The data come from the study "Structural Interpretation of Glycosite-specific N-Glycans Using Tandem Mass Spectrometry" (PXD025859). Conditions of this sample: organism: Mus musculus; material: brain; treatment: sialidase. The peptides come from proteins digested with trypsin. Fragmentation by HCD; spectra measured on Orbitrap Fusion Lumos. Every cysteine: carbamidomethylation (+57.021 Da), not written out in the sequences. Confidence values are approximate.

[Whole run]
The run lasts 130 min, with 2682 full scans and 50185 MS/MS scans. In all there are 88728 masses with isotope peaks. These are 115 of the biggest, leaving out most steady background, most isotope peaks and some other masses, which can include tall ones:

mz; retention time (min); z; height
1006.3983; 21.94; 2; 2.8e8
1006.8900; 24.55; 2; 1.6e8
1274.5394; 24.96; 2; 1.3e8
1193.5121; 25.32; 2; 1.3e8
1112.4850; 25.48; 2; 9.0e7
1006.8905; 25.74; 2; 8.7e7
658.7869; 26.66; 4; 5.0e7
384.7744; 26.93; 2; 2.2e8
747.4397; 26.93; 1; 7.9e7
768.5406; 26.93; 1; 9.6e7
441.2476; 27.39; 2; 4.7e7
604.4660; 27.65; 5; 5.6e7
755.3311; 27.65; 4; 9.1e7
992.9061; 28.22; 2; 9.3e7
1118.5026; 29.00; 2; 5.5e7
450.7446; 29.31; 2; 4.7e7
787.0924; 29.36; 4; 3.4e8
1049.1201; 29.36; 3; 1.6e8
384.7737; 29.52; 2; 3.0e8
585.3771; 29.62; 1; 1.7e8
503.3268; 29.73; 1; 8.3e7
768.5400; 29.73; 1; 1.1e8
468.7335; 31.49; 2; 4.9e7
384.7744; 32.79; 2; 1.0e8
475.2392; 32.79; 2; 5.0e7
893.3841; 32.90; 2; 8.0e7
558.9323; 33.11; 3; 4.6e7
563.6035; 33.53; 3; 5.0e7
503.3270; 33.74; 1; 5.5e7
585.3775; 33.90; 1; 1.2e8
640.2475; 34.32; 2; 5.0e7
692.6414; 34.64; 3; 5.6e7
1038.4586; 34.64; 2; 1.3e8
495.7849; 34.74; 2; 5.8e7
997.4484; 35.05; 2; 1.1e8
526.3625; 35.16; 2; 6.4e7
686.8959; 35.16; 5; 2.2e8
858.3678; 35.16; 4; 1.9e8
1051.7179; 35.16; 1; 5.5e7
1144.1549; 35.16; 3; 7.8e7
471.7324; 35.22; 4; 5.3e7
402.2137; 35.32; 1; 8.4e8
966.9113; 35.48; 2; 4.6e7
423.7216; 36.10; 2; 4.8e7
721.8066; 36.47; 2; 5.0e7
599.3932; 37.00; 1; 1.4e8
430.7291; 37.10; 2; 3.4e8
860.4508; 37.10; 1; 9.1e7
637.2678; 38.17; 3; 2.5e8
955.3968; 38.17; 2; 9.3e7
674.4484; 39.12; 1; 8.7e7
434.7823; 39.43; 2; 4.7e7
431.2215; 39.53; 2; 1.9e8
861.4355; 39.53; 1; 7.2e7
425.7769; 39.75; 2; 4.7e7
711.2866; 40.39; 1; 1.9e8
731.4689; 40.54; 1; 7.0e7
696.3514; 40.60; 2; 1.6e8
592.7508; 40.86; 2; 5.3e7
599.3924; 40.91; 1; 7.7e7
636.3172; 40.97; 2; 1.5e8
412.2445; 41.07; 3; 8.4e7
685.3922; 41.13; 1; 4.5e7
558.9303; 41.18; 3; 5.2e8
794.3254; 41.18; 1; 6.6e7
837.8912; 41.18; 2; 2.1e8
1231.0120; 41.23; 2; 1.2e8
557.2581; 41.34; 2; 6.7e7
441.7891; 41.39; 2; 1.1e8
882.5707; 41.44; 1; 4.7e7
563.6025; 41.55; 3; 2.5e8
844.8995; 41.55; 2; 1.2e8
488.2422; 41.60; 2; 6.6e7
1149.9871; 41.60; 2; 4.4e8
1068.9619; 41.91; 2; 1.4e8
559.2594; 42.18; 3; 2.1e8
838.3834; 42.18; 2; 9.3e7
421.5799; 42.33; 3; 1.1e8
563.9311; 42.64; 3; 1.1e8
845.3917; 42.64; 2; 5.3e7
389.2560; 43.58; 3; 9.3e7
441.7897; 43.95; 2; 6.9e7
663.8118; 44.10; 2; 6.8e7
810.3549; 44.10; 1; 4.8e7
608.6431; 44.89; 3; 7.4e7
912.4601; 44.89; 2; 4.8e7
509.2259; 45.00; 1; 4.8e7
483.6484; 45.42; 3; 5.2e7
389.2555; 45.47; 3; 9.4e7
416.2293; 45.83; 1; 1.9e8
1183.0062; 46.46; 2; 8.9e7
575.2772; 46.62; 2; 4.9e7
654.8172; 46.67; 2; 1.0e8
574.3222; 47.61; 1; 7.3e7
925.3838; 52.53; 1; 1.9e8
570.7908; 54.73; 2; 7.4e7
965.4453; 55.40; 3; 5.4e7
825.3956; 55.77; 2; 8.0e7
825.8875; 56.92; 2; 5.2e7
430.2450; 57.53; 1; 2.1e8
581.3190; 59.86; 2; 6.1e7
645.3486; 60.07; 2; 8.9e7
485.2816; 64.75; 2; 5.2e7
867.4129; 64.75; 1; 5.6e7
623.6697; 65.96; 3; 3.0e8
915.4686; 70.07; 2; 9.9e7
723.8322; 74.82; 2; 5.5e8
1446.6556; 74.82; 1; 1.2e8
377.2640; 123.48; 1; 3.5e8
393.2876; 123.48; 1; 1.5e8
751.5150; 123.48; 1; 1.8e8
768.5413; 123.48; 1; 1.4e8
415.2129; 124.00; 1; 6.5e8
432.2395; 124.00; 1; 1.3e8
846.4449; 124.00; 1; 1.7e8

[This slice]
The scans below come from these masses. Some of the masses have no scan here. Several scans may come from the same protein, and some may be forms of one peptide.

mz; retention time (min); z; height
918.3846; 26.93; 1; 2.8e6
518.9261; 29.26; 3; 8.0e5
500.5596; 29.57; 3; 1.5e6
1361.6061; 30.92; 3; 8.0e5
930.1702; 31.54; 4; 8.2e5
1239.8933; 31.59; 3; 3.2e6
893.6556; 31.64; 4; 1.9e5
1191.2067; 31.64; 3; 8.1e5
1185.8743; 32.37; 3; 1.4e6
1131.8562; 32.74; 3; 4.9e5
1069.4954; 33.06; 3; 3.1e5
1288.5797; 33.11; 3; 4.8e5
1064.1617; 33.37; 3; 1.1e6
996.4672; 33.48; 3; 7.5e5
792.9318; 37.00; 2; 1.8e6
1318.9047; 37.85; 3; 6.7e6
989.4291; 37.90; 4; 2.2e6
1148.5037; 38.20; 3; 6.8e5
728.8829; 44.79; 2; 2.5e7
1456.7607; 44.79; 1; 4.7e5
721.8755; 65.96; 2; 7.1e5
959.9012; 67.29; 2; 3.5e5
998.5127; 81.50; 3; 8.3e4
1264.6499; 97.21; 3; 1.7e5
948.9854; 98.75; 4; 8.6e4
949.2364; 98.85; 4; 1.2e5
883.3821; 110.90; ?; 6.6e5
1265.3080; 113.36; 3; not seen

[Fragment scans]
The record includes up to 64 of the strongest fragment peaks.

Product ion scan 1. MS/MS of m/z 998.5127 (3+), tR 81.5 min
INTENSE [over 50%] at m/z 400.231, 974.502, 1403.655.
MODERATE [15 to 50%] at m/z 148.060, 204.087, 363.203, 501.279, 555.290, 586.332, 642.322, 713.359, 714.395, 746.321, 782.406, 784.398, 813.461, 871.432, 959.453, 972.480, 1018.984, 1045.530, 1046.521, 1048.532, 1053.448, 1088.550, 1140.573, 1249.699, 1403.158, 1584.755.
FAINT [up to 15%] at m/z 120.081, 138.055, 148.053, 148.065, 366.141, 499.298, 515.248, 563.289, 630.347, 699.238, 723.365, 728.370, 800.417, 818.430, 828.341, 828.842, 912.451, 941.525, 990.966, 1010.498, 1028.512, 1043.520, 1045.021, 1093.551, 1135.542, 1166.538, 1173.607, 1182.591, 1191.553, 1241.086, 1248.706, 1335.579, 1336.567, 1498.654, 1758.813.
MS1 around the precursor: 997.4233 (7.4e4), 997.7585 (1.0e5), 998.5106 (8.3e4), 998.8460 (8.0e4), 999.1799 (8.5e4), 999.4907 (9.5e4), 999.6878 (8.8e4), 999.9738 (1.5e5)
Match: INTTTVSTPMPPPVDDSWLQVQSVPAGR (fairly confident, 90%)
Peaks accounted for:
400.231 y4
499.298 y5
586.332 y6
714.395 y7
813.461 y8
941.525 y9
974.502 y18 2+
1088.550 y20 2+
1182.591 y22 2+
630.347 b6
818.430 b8
1046.521 b10
713.359 y13-NH3 2+
800.417 b8-H2O
1028.512 b10-H2O

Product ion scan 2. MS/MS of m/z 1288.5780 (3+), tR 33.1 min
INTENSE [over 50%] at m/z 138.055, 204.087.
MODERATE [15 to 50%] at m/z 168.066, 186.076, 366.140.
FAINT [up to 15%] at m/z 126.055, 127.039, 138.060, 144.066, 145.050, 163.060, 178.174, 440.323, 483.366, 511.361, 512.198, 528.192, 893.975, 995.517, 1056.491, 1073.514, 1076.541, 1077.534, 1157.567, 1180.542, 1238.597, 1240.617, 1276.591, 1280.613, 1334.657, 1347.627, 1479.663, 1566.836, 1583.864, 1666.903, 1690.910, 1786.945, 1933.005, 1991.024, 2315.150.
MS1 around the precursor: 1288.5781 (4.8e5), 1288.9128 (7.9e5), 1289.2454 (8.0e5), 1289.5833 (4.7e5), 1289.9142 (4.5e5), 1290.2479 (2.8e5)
Match: no confident match

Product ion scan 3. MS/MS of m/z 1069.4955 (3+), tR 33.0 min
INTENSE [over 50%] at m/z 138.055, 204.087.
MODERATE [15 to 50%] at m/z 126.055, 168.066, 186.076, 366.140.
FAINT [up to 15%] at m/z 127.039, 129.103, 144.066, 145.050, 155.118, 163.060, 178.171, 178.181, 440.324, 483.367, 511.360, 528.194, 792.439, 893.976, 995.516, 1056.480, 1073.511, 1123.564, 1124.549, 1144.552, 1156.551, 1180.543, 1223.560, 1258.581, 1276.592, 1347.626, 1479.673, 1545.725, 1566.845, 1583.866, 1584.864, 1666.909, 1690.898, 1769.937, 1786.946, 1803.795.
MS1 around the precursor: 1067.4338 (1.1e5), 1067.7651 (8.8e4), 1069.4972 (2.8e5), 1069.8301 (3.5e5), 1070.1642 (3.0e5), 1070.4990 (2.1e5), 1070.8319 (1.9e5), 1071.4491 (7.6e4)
Match: no peptide assigned

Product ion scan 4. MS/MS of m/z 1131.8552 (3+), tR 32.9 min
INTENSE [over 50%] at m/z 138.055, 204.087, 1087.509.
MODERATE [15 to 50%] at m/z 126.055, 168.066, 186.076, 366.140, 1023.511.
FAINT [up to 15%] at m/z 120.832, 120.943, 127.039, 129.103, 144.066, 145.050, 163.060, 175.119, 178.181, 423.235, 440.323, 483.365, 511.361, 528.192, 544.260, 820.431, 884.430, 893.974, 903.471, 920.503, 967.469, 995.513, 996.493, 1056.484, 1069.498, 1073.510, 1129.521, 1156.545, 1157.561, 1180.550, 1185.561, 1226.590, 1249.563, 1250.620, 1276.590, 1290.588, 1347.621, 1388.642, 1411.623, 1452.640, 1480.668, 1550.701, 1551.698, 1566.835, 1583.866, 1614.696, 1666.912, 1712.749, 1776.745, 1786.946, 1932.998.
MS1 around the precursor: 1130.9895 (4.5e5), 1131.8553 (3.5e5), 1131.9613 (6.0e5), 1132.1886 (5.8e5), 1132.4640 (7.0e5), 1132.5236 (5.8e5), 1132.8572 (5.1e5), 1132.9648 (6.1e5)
Match: unknown

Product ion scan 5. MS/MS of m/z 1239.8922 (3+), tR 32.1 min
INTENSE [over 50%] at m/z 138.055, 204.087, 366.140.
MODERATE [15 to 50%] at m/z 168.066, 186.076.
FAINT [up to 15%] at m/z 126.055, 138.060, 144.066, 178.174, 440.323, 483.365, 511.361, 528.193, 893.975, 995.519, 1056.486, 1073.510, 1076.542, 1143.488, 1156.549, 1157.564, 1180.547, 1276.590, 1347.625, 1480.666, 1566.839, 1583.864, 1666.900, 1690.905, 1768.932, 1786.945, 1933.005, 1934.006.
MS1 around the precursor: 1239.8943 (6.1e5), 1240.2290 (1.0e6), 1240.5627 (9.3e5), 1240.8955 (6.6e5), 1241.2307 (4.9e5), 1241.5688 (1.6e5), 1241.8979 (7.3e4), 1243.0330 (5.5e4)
Match: no reliable match

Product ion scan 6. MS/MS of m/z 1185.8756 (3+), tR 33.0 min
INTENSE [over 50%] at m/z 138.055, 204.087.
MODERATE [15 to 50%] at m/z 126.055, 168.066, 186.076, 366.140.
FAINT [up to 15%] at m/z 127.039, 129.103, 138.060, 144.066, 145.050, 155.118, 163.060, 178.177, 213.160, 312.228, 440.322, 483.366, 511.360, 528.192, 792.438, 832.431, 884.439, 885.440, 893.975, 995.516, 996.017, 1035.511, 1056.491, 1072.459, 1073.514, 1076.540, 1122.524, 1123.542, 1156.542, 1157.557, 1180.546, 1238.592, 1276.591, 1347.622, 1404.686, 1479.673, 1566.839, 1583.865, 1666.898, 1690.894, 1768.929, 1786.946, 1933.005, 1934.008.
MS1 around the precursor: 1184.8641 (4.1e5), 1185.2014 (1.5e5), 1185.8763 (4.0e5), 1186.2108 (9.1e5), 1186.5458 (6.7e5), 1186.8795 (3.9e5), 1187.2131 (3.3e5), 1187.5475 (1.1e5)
Match: unidentified

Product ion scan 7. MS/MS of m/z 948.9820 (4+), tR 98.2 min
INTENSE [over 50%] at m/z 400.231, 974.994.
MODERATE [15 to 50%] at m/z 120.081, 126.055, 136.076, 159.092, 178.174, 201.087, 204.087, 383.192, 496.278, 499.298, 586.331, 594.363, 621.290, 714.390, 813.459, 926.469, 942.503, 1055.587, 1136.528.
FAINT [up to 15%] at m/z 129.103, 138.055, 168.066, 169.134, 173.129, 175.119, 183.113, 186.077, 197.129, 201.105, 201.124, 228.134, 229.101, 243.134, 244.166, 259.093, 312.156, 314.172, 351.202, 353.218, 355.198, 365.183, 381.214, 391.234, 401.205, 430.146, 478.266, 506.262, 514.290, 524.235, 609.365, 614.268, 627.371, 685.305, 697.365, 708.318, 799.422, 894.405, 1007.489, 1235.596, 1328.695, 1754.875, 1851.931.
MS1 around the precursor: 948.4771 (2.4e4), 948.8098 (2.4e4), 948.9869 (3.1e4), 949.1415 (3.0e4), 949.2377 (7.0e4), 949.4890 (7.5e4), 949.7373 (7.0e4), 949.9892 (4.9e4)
Relative to scan 1, the neutral mass is about 799.38 Da heavier. The peaks in common include scan 1's y4, y5, y6, y7 and y8.
Match: EALSIIGDINTTTVSTPMPPPVDDSWLQ[Deamidated]VQSVPAGR (confident, 99%)
Peaks accounted for:
175.119 y1
400.231 y4
499.298 y5
586.331 y6
714.390 y7
813.459 y8
942.503 y9
1055.587 y10
1328.695 y12
1754.875 y16
1851.931 y17
926.469 y17 2+
974.994 y18 2+
201.087 b2
314.172 b3
401.205 b4
514.290 b5
627.371 b6
799.422 b8
697.365 y7-NH3
383.192 b4-H2O
496.278 b5-H2O
609.365 b6-H2O
169.134 int(PV-CO)
173.129 int(LS-CO)
183.113 int(LS-H2O)
197.129 int(PV)
201.105 int(PM-CO)
201.124 int(LS)
228.134 int(IN)
229.101 int(PM)
243.134 int(LQ[Deamidated])
312.156 int(PVD)
355.198 int(SVPA)
391.234 int(PPPV)
506.262 int(PPPVD)
524.235 int(PPVDD)
621.290 int(PPPVDD)
159.092 immonium W

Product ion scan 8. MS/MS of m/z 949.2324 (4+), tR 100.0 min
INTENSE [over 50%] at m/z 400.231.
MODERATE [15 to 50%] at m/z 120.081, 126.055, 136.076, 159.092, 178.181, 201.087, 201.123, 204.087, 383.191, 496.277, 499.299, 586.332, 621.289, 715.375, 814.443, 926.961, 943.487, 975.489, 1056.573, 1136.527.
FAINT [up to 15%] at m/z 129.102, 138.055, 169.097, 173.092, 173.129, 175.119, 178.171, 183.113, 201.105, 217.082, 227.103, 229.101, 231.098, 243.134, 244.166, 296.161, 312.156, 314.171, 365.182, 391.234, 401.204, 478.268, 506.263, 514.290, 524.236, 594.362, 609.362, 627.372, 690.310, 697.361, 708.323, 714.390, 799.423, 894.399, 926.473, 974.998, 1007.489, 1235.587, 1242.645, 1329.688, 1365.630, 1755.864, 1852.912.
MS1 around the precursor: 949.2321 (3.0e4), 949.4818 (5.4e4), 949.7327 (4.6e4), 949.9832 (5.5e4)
Compared with scan 7, this peptide measures about 1.00 Da heavier. Shared peaks include scan 7's b4, b5, b6, b8, y1, y4, y5 and y6. Shifted by that mass: scan 7's y7 to 715.375, y8 to 814.443, y9 to 943.487, y10 to 1056.573, y16 to 1755.864.
Match: EALSIIGDINTTTVSTPMPPPVDDSWLQ[Deamidated]VQ[Deamidated]SVPAGR (confident, 99%)
Peaks accounted for:
175.119 y1
400.231 y4
499.299 y5
586.332 y6
715.375 y7
814.443 y8
943.487 y9
1056.573 y10
1242.645 y11
1755.864 y16
1852.912 y17
926.961 y17 2+
975.489 y18 2+
201.087 b2
314.171 b3
401.204 b4
514.290 b5
627.372 b6
799.423 b8
1329.688 b13
697.361 y7-H2O
296.161 b3-H2O
383.191 b4-H2O
496.277 b5-H2O
609.362 b6-H2O
173.092 a2
169.097 int(PA)
173.129 int(LS-CO)
183.113 int(LS-H2O)
201.105 int(PM-CO)
201.123 int(LS)
217.082 int(Q[Deamidated]S)
229.101 int(PM)
243.134 int(LQ[Deamidated])
312.156 int(PVD)
391.234 int(PPPV)
506.263 int(PPPVD)
524.236 int(PPVDD)
621.289 int(PPPVDD)
159.092 immonium W

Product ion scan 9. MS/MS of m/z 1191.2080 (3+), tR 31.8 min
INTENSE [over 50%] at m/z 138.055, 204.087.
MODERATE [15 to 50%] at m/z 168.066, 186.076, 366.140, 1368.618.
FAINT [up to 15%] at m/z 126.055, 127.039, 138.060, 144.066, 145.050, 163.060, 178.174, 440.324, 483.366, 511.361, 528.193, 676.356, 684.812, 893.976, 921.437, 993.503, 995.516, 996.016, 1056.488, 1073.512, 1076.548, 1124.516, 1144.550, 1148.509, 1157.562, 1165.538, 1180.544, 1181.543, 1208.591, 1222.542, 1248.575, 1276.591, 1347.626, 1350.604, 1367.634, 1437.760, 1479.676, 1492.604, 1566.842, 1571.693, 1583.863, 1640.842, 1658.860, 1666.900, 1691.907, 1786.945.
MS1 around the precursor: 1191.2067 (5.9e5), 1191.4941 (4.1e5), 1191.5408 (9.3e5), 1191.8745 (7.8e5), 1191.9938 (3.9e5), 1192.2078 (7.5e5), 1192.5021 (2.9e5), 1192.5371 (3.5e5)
Match: KVLVAPPSEEANTTK, glycosylated (about 1988 Da of glycan, composition uncertain) (fairly confident, 90%)
Peaks accounted for:
1073.512 y10
1144.550 y11
440.324 b4
511.361 b5
1437.760 b14
1056.488 y10-NH3
483.366 a5
138.055 HexNAc fragment
144.066 HexNAc fragment
168.066 HexNAc-2H2O
186.076 HexNAc-H2O
204.087 HexNAc
366.140 HexHexNAc
528.193 Hex2HexNAc
893.976 Y1 2+
995.516 Y2 2+
1076.548 Y3 2+
1157.562 Y4 2+
1583.863 Y0
1786.945 Y1
996.016 Y2 2+ 13C

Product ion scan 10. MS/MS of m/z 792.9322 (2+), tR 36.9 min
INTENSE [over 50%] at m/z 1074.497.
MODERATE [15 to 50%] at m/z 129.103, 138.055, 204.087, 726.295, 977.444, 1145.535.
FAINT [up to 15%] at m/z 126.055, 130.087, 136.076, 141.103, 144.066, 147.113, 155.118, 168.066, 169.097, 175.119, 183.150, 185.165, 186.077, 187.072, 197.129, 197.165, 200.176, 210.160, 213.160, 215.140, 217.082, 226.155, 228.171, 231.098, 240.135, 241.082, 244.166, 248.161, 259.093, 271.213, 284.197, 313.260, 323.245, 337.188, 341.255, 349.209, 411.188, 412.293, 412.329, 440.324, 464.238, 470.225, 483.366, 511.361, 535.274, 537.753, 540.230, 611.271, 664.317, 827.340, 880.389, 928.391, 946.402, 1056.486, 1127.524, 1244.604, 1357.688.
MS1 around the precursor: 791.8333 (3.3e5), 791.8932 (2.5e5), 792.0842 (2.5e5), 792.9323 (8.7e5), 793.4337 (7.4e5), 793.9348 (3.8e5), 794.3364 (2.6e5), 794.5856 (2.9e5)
Match: KVLVAPPSEEAN[Deamidated]TTK (confident, 98%)
Peaks accounted for:
147.113 y1
248.161 y2
349.209 y3
464.238 y4
535.274 y5
664.317 y6
880.389 y8
977.444 y9
1074.497 y10
537.753 y10 2+
1145.535 y11
1244.604 y12
1357.688 y13
228.171 b2
341.255 b3
440.324 b4
511.361 b5
129.103 y1-H2O
130.087 y1-NH3
1056.486 y10-H2O
1127.524 y11-H2O
210.160 b2-H2O
323.245 b3-H2O
200.176 a2
313.260 a3
412.329 a4
483.366 a5
141.103 int(AP-CO)
169.097 int(AP)
185.165 int(VL-CO)
187.072 int(AN[Deamidated])
213.160 int(VL)
217.082 int(SE)
231.098 int(EE-CO)
241.082 int(EE-H2O)
259.093 int(EE)
284.197 int(LVA)
411.188 int(PPSE)
540.230 int(PPSEE)
611.271 int(PPSEEA)

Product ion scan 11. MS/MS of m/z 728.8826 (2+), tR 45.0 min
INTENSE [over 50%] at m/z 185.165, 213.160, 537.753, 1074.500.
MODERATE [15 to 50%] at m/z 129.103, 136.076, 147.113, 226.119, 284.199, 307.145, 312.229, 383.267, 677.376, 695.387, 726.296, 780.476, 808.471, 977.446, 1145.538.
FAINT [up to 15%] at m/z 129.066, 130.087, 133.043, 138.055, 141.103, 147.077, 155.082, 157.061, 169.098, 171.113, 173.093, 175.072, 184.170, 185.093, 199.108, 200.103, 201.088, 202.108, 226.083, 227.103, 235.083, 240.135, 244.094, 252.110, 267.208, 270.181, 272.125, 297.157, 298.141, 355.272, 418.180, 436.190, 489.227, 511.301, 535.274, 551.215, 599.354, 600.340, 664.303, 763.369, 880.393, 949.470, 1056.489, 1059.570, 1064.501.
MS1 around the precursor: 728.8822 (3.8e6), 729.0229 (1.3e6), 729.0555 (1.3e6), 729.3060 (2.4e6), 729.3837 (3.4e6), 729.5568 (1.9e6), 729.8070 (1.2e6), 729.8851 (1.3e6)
Compared with scan 10, this peptide measures about 128.10 Da lighter. Shared peaks include that scan's y1, y5, y8, y9, y10, y10 2+ and y11. Shifted by that mass: scan 10's b3 to 213.160 (b2 here), b4 to 312.229 (b3 here), b5 to 383.267 (b4 here).
Match: VLVAPPSEEAN[Deamidated]TTK (fairly confident, 90%)
Peaks accounted for:
147.113 y1
535.274 y5
880.393 y8
977.446 y9
489.227 y9 2+
1074.500 y10
537.753 y10 2+
1145.538 y11
213.160 b2
312.229 b3
383.267 b4
129.103 y1-H2O
130.087 y1-NH3
1056.489 y10-H2O
185.165 a2
355.272 a4
141.103 int(AP-CO)
169.098 int(AP)
171.113 int(VA)
173.093 int(EA-CO)
185.093 int(PS)
201.088 int(EA)
284.199 int(LVA)

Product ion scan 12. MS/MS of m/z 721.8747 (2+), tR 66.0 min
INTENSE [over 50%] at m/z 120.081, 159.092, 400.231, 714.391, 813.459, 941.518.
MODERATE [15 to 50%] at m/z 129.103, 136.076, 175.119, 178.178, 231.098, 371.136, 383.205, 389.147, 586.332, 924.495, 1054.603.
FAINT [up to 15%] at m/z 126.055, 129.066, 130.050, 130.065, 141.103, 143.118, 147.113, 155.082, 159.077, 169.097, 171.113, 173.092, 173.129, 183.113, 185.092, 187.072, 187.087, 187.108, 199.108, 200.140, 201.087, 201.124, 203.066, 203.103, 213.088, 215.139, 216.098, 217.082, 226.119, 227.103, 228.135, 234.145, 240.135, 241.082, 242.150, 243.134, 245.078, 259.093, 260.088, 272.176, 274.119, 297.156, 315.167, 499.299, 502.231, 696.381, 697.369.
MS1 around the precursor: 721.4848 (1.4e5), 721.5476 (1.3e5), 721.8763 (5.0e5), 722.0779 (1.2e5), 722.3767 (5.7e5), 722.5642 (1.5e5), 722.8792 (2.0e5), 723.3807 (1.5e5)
Against scan 1, the neutral mass is about 1550.78 Da lighter. The peaks in common include scan 1's y4, y5, y6, y7, y8 and y9.
Match: DSWLQVQSVPAGR (confident, 99%)
Peaks accounted for:
175.119 y1
400.231 y4
499.299 y5
586.332 y6
714.391 y7
813.459 y8
941.518 y9
1054.603 y10
203.066 b2
389.147 b3
502.231 b4
383.205 y4-NH3
696.381 y7-H2O
697.369 y7-NH3
924.495 y9-NH3
371.136 b3-H2O
129.066 int(AG)
141.103 int(PA-CO)
169.097 int(PA)
187.108 int(SV)
200.140 int(QV-CO)
216.098 int(QS)
226.119 int(PAG)
228.135 int(QV)
242.150 int(LQ)
274.119 int(SW)
297.156 int(VQS-H2O)
315.167 int(VQS)
159.092 immonium W

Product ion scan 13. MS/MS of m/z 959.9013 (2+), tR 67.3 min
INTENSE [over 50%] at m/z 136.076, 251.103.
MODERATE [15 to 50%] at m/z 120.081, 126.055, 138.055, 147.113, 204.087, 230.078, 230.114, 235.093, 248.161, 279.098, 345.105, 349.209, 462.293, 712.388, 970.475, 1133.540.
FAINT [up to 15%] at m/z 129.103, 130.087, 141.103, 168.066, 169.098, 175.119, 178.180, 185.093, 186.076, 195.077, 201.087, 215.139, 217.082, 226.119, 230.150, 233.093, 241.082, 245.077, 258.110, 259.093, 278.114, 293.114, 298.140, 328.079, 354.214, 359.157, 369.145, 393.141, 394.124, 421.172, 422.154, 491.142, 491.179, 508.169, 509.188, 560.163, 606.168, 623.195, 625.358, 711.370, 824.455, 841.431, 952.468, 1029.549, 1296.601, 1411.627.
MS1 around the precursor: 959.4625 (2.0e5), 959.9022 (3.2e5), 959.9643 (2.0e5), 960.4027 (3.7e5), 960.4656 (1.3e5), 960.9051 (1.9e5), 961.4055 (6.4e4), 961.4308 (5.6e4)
Match: DYNDDYYEESYLTTK (confident, 99%)
Peaks accounted for:
147.113 y1
248.161 y2
349.209 y3
462.293 y4
625.358 y5
712.388 y6
841.431 y7
970.475 y8
1133.540 y9
1296.601 y10
1411.627 y11
279.098 b2
393.141 b3
508.169 b4
623.195 b5
129.103 y1-H2O
130.087 y1-NH3
230.150 y2-H2O
952.468 y8-H2O
491.142 b4-NH3
606.168 b5-NH3
251.103 a2
215.139 int(LT)
217.082 int(ES)
230.078 int(ND)
241.082 int(EE-H2O)
259.093 int(EE)
278.114 int(YN)
293.114 int(YE)
345.105 int(NDD)
394.124 int(DDY)
422.154 int(YEE)
509.188 int(YEES)
136.076 immonium Y

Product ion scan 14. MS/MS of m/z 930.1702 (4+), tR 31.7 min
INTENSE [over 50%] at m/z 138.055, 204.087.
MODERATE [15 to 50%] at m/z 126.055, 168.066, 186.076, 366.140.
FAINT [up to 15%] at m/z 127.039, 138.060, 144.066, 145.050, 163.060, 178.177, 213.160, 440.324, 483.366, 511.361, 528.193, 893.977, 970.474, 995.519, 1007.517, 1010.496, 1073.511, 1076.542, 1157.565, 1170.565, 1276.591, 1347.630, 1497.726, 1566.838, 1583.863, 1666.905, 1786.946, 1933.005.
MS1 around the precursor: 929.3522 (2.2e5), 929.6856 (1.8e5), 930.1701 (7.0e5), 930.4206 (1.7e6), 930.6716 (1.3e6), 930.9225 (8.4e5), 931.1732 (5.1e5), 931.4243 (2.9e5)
Match: no reliable match

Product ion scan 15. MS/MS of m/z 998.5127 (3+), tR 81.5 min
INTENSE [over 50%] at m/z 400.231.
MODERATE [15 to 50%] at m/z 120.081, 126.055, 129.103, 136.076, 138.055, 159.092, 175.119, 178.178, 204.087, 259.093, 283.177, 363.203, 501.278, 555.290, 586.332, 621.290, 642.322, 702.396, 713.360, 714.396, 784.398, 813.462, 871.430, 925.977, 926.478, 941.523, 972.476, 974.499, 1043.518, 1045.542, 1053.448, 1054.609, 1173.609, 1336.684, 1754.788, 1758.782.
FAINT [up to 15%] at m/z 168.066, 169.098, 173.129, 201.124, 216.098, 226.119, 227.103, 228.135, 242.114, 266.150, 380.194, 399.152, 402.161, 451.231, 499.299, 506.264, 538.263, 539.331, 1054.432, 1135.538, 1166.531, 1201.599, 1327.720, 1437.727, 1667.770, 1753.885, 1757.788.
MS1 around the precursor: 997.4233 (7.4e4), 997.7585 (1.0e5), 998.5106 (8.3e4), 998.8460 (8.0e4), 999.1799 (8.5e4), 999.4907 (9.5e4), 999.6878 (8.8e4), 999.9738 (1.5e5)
The same precursor as scan 1 and at about the same time. The peaks in common include scan 1's y4, y5, y6, y7, y8, y9 and y18 2+.
Match: INTTTVSTPMPPPVDDSWLQVQSVPAGR (fairly confident, 90%)
Peaks accounted for:
175.119 y1
400.231 y4
499.299 y5
586.332 y6
714.396 y7
813.462 y8
941.523 y9
1054.609 y10
1327.720 y12
1753.885 y16
925.977 y17 2+
974.499 y18 2+
228.135 b2
713.360 y13-NH3 2+
226.119 int(PAG)
506.264 int(PPPVD)
621.290 int(PPPVDD)
159.092 immonium W
926.478 y17 2+ 13C

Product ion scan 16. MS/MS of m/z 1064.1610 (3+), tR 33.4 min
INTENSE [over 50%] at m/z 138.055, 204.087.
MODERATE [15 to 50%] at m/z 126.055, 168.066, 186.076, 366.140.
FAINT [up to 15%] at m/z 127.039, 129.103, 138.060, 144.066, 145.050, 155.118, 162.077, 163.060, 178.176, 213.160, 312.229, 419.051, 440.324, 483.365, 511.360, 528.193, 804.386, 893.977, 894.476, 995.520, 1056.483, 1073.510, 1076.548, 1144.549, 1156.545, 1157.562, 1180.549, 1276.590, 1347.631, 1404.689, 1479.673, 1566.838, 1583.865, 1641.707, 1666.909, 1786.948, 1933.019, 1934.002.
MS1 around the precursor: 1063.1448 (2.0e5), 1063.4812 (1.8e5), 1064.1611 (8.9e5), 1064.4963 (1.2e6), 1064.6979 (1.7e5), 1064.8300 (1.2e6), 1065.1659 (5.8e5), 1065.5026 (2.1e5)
Match: unidentified

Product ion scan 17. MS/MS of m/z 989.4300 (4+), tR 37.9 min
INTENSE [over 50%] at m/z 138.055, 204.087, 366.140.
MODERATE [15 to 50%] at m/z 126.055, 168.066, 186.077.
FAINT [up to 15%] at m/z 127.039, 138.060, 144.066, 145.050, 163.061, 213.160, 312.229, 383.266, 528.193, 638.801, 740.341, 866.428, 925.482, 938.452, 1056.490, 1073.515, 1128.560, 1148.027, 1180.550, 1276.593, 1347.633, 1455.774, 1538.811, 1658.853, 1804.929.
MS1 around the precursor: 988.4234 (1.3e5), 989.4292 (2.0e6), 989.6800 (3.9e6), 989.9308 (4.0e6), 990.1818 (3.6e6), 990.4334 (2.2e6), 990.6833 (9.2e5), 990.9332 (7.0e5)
Match: VLVAPPSEEAN[Glycan:HexNAc6Hex7Fuc1]TTK (fairly confident, 90%)
Peaks accounted for:
1073.515 y10
213.160 b2
312.229 b3
383.266 b4
1056.490 y10-NH3
138.055 HexNAc fragment
144.066 HexNAc fragment
168.066 HexNAc-2H2O
186.077 HexNAc-H2O
204.087 HexNAc
366.140 HexHexNAc
528.193 Hex2HexNAc
1455.774 Y0
1658.853 Y1
1804.929 Y1+Fuc

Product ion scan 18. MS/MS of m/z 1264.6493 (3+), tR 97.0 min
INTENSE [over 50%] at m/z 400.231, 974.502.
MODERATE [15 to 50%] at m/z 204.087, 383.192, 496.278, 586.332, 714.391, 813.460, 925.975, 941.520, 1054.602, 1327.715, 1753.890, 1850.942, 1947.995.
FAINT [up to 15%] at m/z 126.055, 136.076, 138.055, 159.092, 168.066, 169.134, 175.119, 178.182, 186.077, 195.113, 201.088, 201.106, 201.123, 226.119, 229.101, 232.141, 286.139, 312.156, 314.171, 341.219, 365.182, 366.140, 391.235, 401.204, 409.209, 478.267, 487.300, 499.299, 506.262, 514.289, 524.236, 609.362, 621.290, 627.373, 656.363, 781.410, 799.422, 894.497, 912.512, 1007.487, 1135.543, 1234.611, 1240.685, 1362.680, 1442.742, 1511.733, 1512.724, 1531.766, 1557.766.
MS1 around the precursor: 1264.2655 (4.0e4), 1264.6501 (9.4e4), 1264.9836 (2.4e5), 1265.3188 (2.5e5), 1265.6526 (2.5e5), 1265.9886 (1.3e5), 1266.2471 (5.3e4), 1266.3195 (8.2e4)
Relative to scan 7, the neutral mass is about 0.97 Da lighter. The peaks in common include scan 7's b6, b8, y1, y4, y5, y6, y7 and y8. Moved by the same mass: scan 7's y9 to 941.520, y10 to 1054.602, y12 to 1327.715, y16 to 1753.890, y17 to 1850.942.
Match: EALSIIGDINTTTVSTPMPPPVDDSWLQVQSVPAGR (confident, 99%)
Peaks accounted for:
175.119 y1
232.141 y2
400.231 y4
499.299 y5
586.332 y6
714.391 y7
813.460 y8
941.520 y9
1054.602 y10
1240.685 y11
1327.715 y12
1442.742 y13
1557.766 y14
1753.890 y16
1850.942 y17
925.975 y17 2+
1947.995 y18
974.502 y18 2+
201.088 b2
314.171 b3
401.204 b4
514.289 b5
627.373 b6
799.422 b8
912.512 b9
383.192 b4-H2O
496.278 b5-H2O
609.362 b6-H2O
781.410 b8-H2O
894.497 b9-H2O
195.113 int(PP)
201.106 int(PM-CO)
201.123 int(LS)
226.119 int(PAG)
229.101 int(PM)
286.139 int(IGD)
312.156 int(PVD)
341.219 int(LQV)
391.235 int(PPPV)
409.209 int(PPVD)
506.262 int(PPPVD)
524.236 int(PPVDD)
621.290 int(PPPVDD)
159.092 immonium W

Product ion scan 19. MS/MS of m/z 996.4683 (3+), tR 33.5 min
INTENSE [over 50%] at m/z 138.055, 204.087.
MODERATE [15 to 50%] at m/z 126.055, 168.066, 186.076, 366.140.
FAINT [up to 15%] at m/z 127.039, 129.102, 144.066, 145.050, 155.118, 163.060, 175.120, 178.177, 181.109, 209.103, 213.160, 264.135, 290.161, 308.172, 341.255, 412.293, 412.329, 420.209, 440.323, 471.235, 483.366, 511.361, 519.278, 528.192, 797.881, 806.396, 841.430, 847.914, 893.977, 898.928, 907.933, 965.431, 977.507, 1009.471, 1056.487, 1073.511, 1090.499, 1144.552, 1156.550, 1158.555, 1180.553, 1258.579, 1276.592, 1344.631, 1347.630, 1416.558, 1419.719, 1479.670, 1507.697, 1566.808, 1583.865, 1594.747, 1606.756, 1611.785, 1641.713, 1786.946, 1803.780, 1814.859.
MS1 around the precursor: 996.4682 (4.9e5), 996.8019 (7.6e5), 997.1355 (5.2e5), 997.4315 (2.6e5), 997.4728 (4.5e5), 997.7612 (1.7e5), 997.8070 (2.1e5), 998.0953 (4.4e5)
Match: KVLVAPPSEEANTTK carrying about 1404 Da of N-glycan of unsettled composition (fairly confident, 90%)
Peaks accounted for:
1073.511 y10
1144.552 y11
341.255 b3
440.323 b4
511.361 b5
129.102 y1-H2O
1056.487 y10-NH3
412.329 a4
483.366 a5
138.055 HexNAc fragment
144.066 HexNAc fragment
168.066 HexNAc-2H2O
186.076 HexNAc-H2O
204.087 HexNAc
366.140 HexHexNAc
528.192 Hex2HexNAc
893.977 Y1 2+
1583.865 Y0
1786.946 Y1
213.160 int(VL)

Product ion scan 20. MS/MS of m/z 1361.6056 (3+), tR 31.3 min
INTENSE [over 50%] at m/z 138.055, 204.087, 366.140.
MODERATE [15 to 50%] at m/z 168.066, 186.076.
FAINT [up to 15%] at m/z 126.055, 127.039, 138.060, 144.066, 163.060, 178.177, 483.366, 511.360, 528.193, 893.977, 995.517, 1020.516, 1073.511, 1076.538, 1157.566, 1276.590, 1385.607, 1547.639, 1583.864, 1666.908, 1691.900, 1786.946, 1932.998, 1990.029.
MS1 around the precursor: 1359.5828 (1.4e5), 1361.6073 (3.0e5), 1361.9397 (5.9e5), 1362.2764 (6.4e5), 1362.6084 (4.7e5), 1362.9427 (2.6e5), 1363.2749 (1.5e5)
Match: not identified

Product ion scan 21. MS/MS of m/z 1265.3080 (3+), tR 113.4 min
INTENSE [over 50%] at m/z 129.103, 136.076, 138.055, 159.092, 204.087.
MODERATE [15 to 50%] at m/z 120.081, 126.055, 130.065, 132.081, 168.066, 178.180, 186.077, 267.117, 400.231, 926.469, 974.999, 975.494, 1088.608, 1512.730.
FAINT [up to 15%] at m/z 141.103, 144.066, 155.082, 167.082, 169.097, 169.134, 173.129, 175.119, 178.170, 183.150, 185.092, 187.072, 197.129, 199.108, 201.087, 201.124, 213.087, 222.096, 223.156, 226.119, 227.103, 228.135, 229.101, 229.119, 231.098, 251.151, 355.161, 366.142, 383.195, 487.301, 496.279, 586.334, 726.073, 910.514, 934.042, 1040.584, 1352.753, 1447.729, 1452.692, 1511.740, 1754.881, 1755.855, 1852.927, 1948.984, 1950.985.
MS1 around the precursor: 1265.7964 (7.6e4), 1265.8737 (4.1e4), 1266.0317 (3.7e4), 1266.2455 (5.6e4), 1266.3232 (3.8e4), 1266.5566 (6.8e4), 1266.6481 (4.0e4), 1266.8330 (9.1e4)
Match: EALSIIGDIN[Deamidated]TTTVSTPMPPPVDDSWLQ[Deamidated]VQSVPAGR (doubtful, 20%) or EALSIIGDIN[Deamidated]TTTVSTPMPPPVDDSWLQVQ[Deamidated]SVPAGR (doubtful, 20%) or EALSIIGDINTTTVSTPMPPPVDDSWLQ[Deamidated]VQSVPAGR isolated at M+1 (doubtful, 15%)
Peaks accounted for, assuming the first:
175.119 y1
400.231 y4
586.334 y6
1754.881 y16
926.469 y17 2+
1948.984 y18
974.999 y18 2+
201.087 b2
383.195 b4-H2O
496.279 b5-H2O
226.119 int(PAG)
159.092 immonium W
975.494 y18 2+ 13C

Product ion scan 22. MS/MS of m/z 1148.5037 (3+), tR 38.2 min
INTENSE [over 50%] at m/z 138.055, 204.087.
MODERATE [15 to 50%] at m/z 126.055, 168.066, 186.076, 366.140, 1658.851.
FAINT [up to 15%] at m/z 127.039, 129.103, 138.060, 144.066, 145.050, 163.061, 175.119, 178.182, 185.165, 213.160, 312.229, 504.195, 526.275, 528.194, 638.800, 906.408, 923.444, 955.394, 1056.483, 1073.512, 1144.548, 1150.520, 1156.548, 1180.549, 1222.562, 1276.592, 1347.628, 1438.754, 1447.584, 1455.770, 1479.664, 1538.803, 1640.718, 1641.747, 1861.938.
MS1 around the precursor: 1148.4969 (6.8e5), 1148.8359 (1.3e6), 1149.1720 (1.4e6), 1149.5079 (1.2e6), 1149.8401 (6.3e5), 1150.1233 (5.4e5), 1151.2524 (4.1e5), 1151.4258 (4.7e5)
Match: VLVAPPSEEAN[Glycan:HexNAc5Hex6]TTK (fairly confident, 90%)
Peaks accounted for:
1073.512 y10
1144.548 y11
213.160 b2
312.229 b3
129.103 y1-H2O
1056.483 y10-NH3
185.165 a2
138.055 HexNAc fragment
144.066 HexNAc fragment
168.066 HexNAc-2H2O
186.076 HexNAc-H2O
204.087 HexNAc
366.140 HexHexNAc
528.194 Hex2HexNAc
1455.770 Y0
1658.851 Y1
1861.938 Y2

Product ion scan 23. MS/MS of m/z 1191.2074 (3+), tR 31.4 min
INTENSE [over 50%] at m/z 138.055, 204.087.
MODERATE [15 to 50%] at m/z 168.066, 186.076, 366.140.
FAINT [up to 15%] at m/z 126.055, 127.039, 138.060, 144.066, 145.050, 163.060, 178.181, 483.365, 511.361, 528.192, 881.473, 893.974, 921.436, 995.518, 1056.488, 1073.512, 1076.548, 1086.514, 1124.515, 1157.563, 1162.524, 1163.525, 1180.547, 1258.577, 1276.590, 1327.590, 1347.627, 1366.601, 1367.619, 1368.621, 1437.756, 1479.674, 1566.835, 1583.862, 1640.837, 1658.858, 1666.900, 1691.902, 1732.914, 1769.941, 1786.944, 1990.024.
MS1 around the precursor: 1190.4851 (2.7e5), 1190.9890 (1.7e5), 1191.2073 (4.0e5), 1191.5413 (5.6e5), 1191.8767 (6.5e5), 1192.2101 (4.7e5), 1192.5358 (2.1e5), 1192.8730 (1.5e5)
Match: unidentified

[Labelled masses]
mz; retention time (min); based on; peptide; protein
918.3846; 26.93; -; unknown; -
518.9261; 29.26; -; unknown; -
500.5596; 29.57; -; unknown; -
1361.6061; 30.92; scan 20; unknown; -
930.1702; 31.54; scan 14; unknown; -
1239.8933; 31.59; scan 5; unknown; -
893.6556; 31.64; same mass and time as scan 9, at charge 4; KVLVAPPSEEANTTK carrying about 1988 Da of N-glycan of unsettled composition; Slc1a2
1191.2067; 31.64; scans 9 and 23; KVLVAPPSEEANTTK with an N-glycan of about 1988 Da, composition not settled; Slc1a2
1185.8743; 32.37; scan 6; unknown; -
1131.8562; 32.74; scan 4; unknown; -
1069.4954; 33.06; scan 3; unknown; -
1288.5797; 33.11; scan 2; unknown; -
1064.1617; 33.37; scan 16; unknown; -
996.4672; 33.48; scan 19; KVLVAPPSEEANTTK with an N-glycan of about 1404 Da, composition not settled; Slc1a2
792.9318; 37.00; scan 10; KVLVAPPSEEAN[Deamidated]TTK; Slc1a2
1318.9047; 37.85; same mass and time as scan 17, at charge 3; VLVAPPSEEAN[Glycan:HexNAc6Hex7Fuc1]TTK; Slc1a2
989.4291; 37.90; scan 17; VLVAPPSEEAN[Glycan:HexNAc6Hex7Fuc1]TTK; Slc1a2
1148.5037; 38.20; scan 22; VLVAPPSEEAN[Glycan:HexNAc5Hex6]TTK; Slc1a2
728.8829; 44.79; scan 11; VLVAPPSEEAN[Deamidated]TTK; Slc1a2
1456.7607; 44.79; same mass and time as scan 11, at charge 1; VLVAPPSEEAN[Deamidated]TTK; Slc1a2
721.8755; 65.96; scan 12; DSWLQVQSVPAGR; Dnm1
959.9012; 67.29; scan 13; DYNDDYYEESYLTTK; Emd
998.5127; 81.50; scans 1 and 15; INTTTVSTPMPPPVDDSWLQVQSVPAGR; Dnm1
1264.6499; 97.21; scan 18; EALSIIGDINTTTVSTPMPPPVDDSWLQVQSVPAGR; Dnm1
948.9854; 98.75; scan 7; EALSIIGDINTTTVSTPMPPPVDDSWLQ[Deamidated]VQSVPAGR; Dnm1
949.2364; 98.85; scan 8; EALSIIGDINTTTVSTPMPPPVDDSWLQ[Deamidated]VQ[Deamidated]SVPAGR; Dnm1
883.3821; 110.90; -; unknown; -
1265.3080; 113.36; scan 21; EALSIIGDIN[Deamidated]TTTVSTPMPPPVDDSWLQ[Deamidated]VQSVPAGR (only a guess); Dnm1, if the peptide is right

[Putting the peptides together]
- Scans 1, 7, 8, 12, 15 and 18: 3 peptides of Dynamin-1 (Dnm1, P39053). These scans cover residues 737-772 of its 867 residues. Scan 21 may belong here too.
- Scans 9, 10, 11, 17, 19 and 22: 2 peptides of Excitatory amino acid transporter 2 (Slc1a2, P43006). These scans cover residues 194-208 of its 572 residues.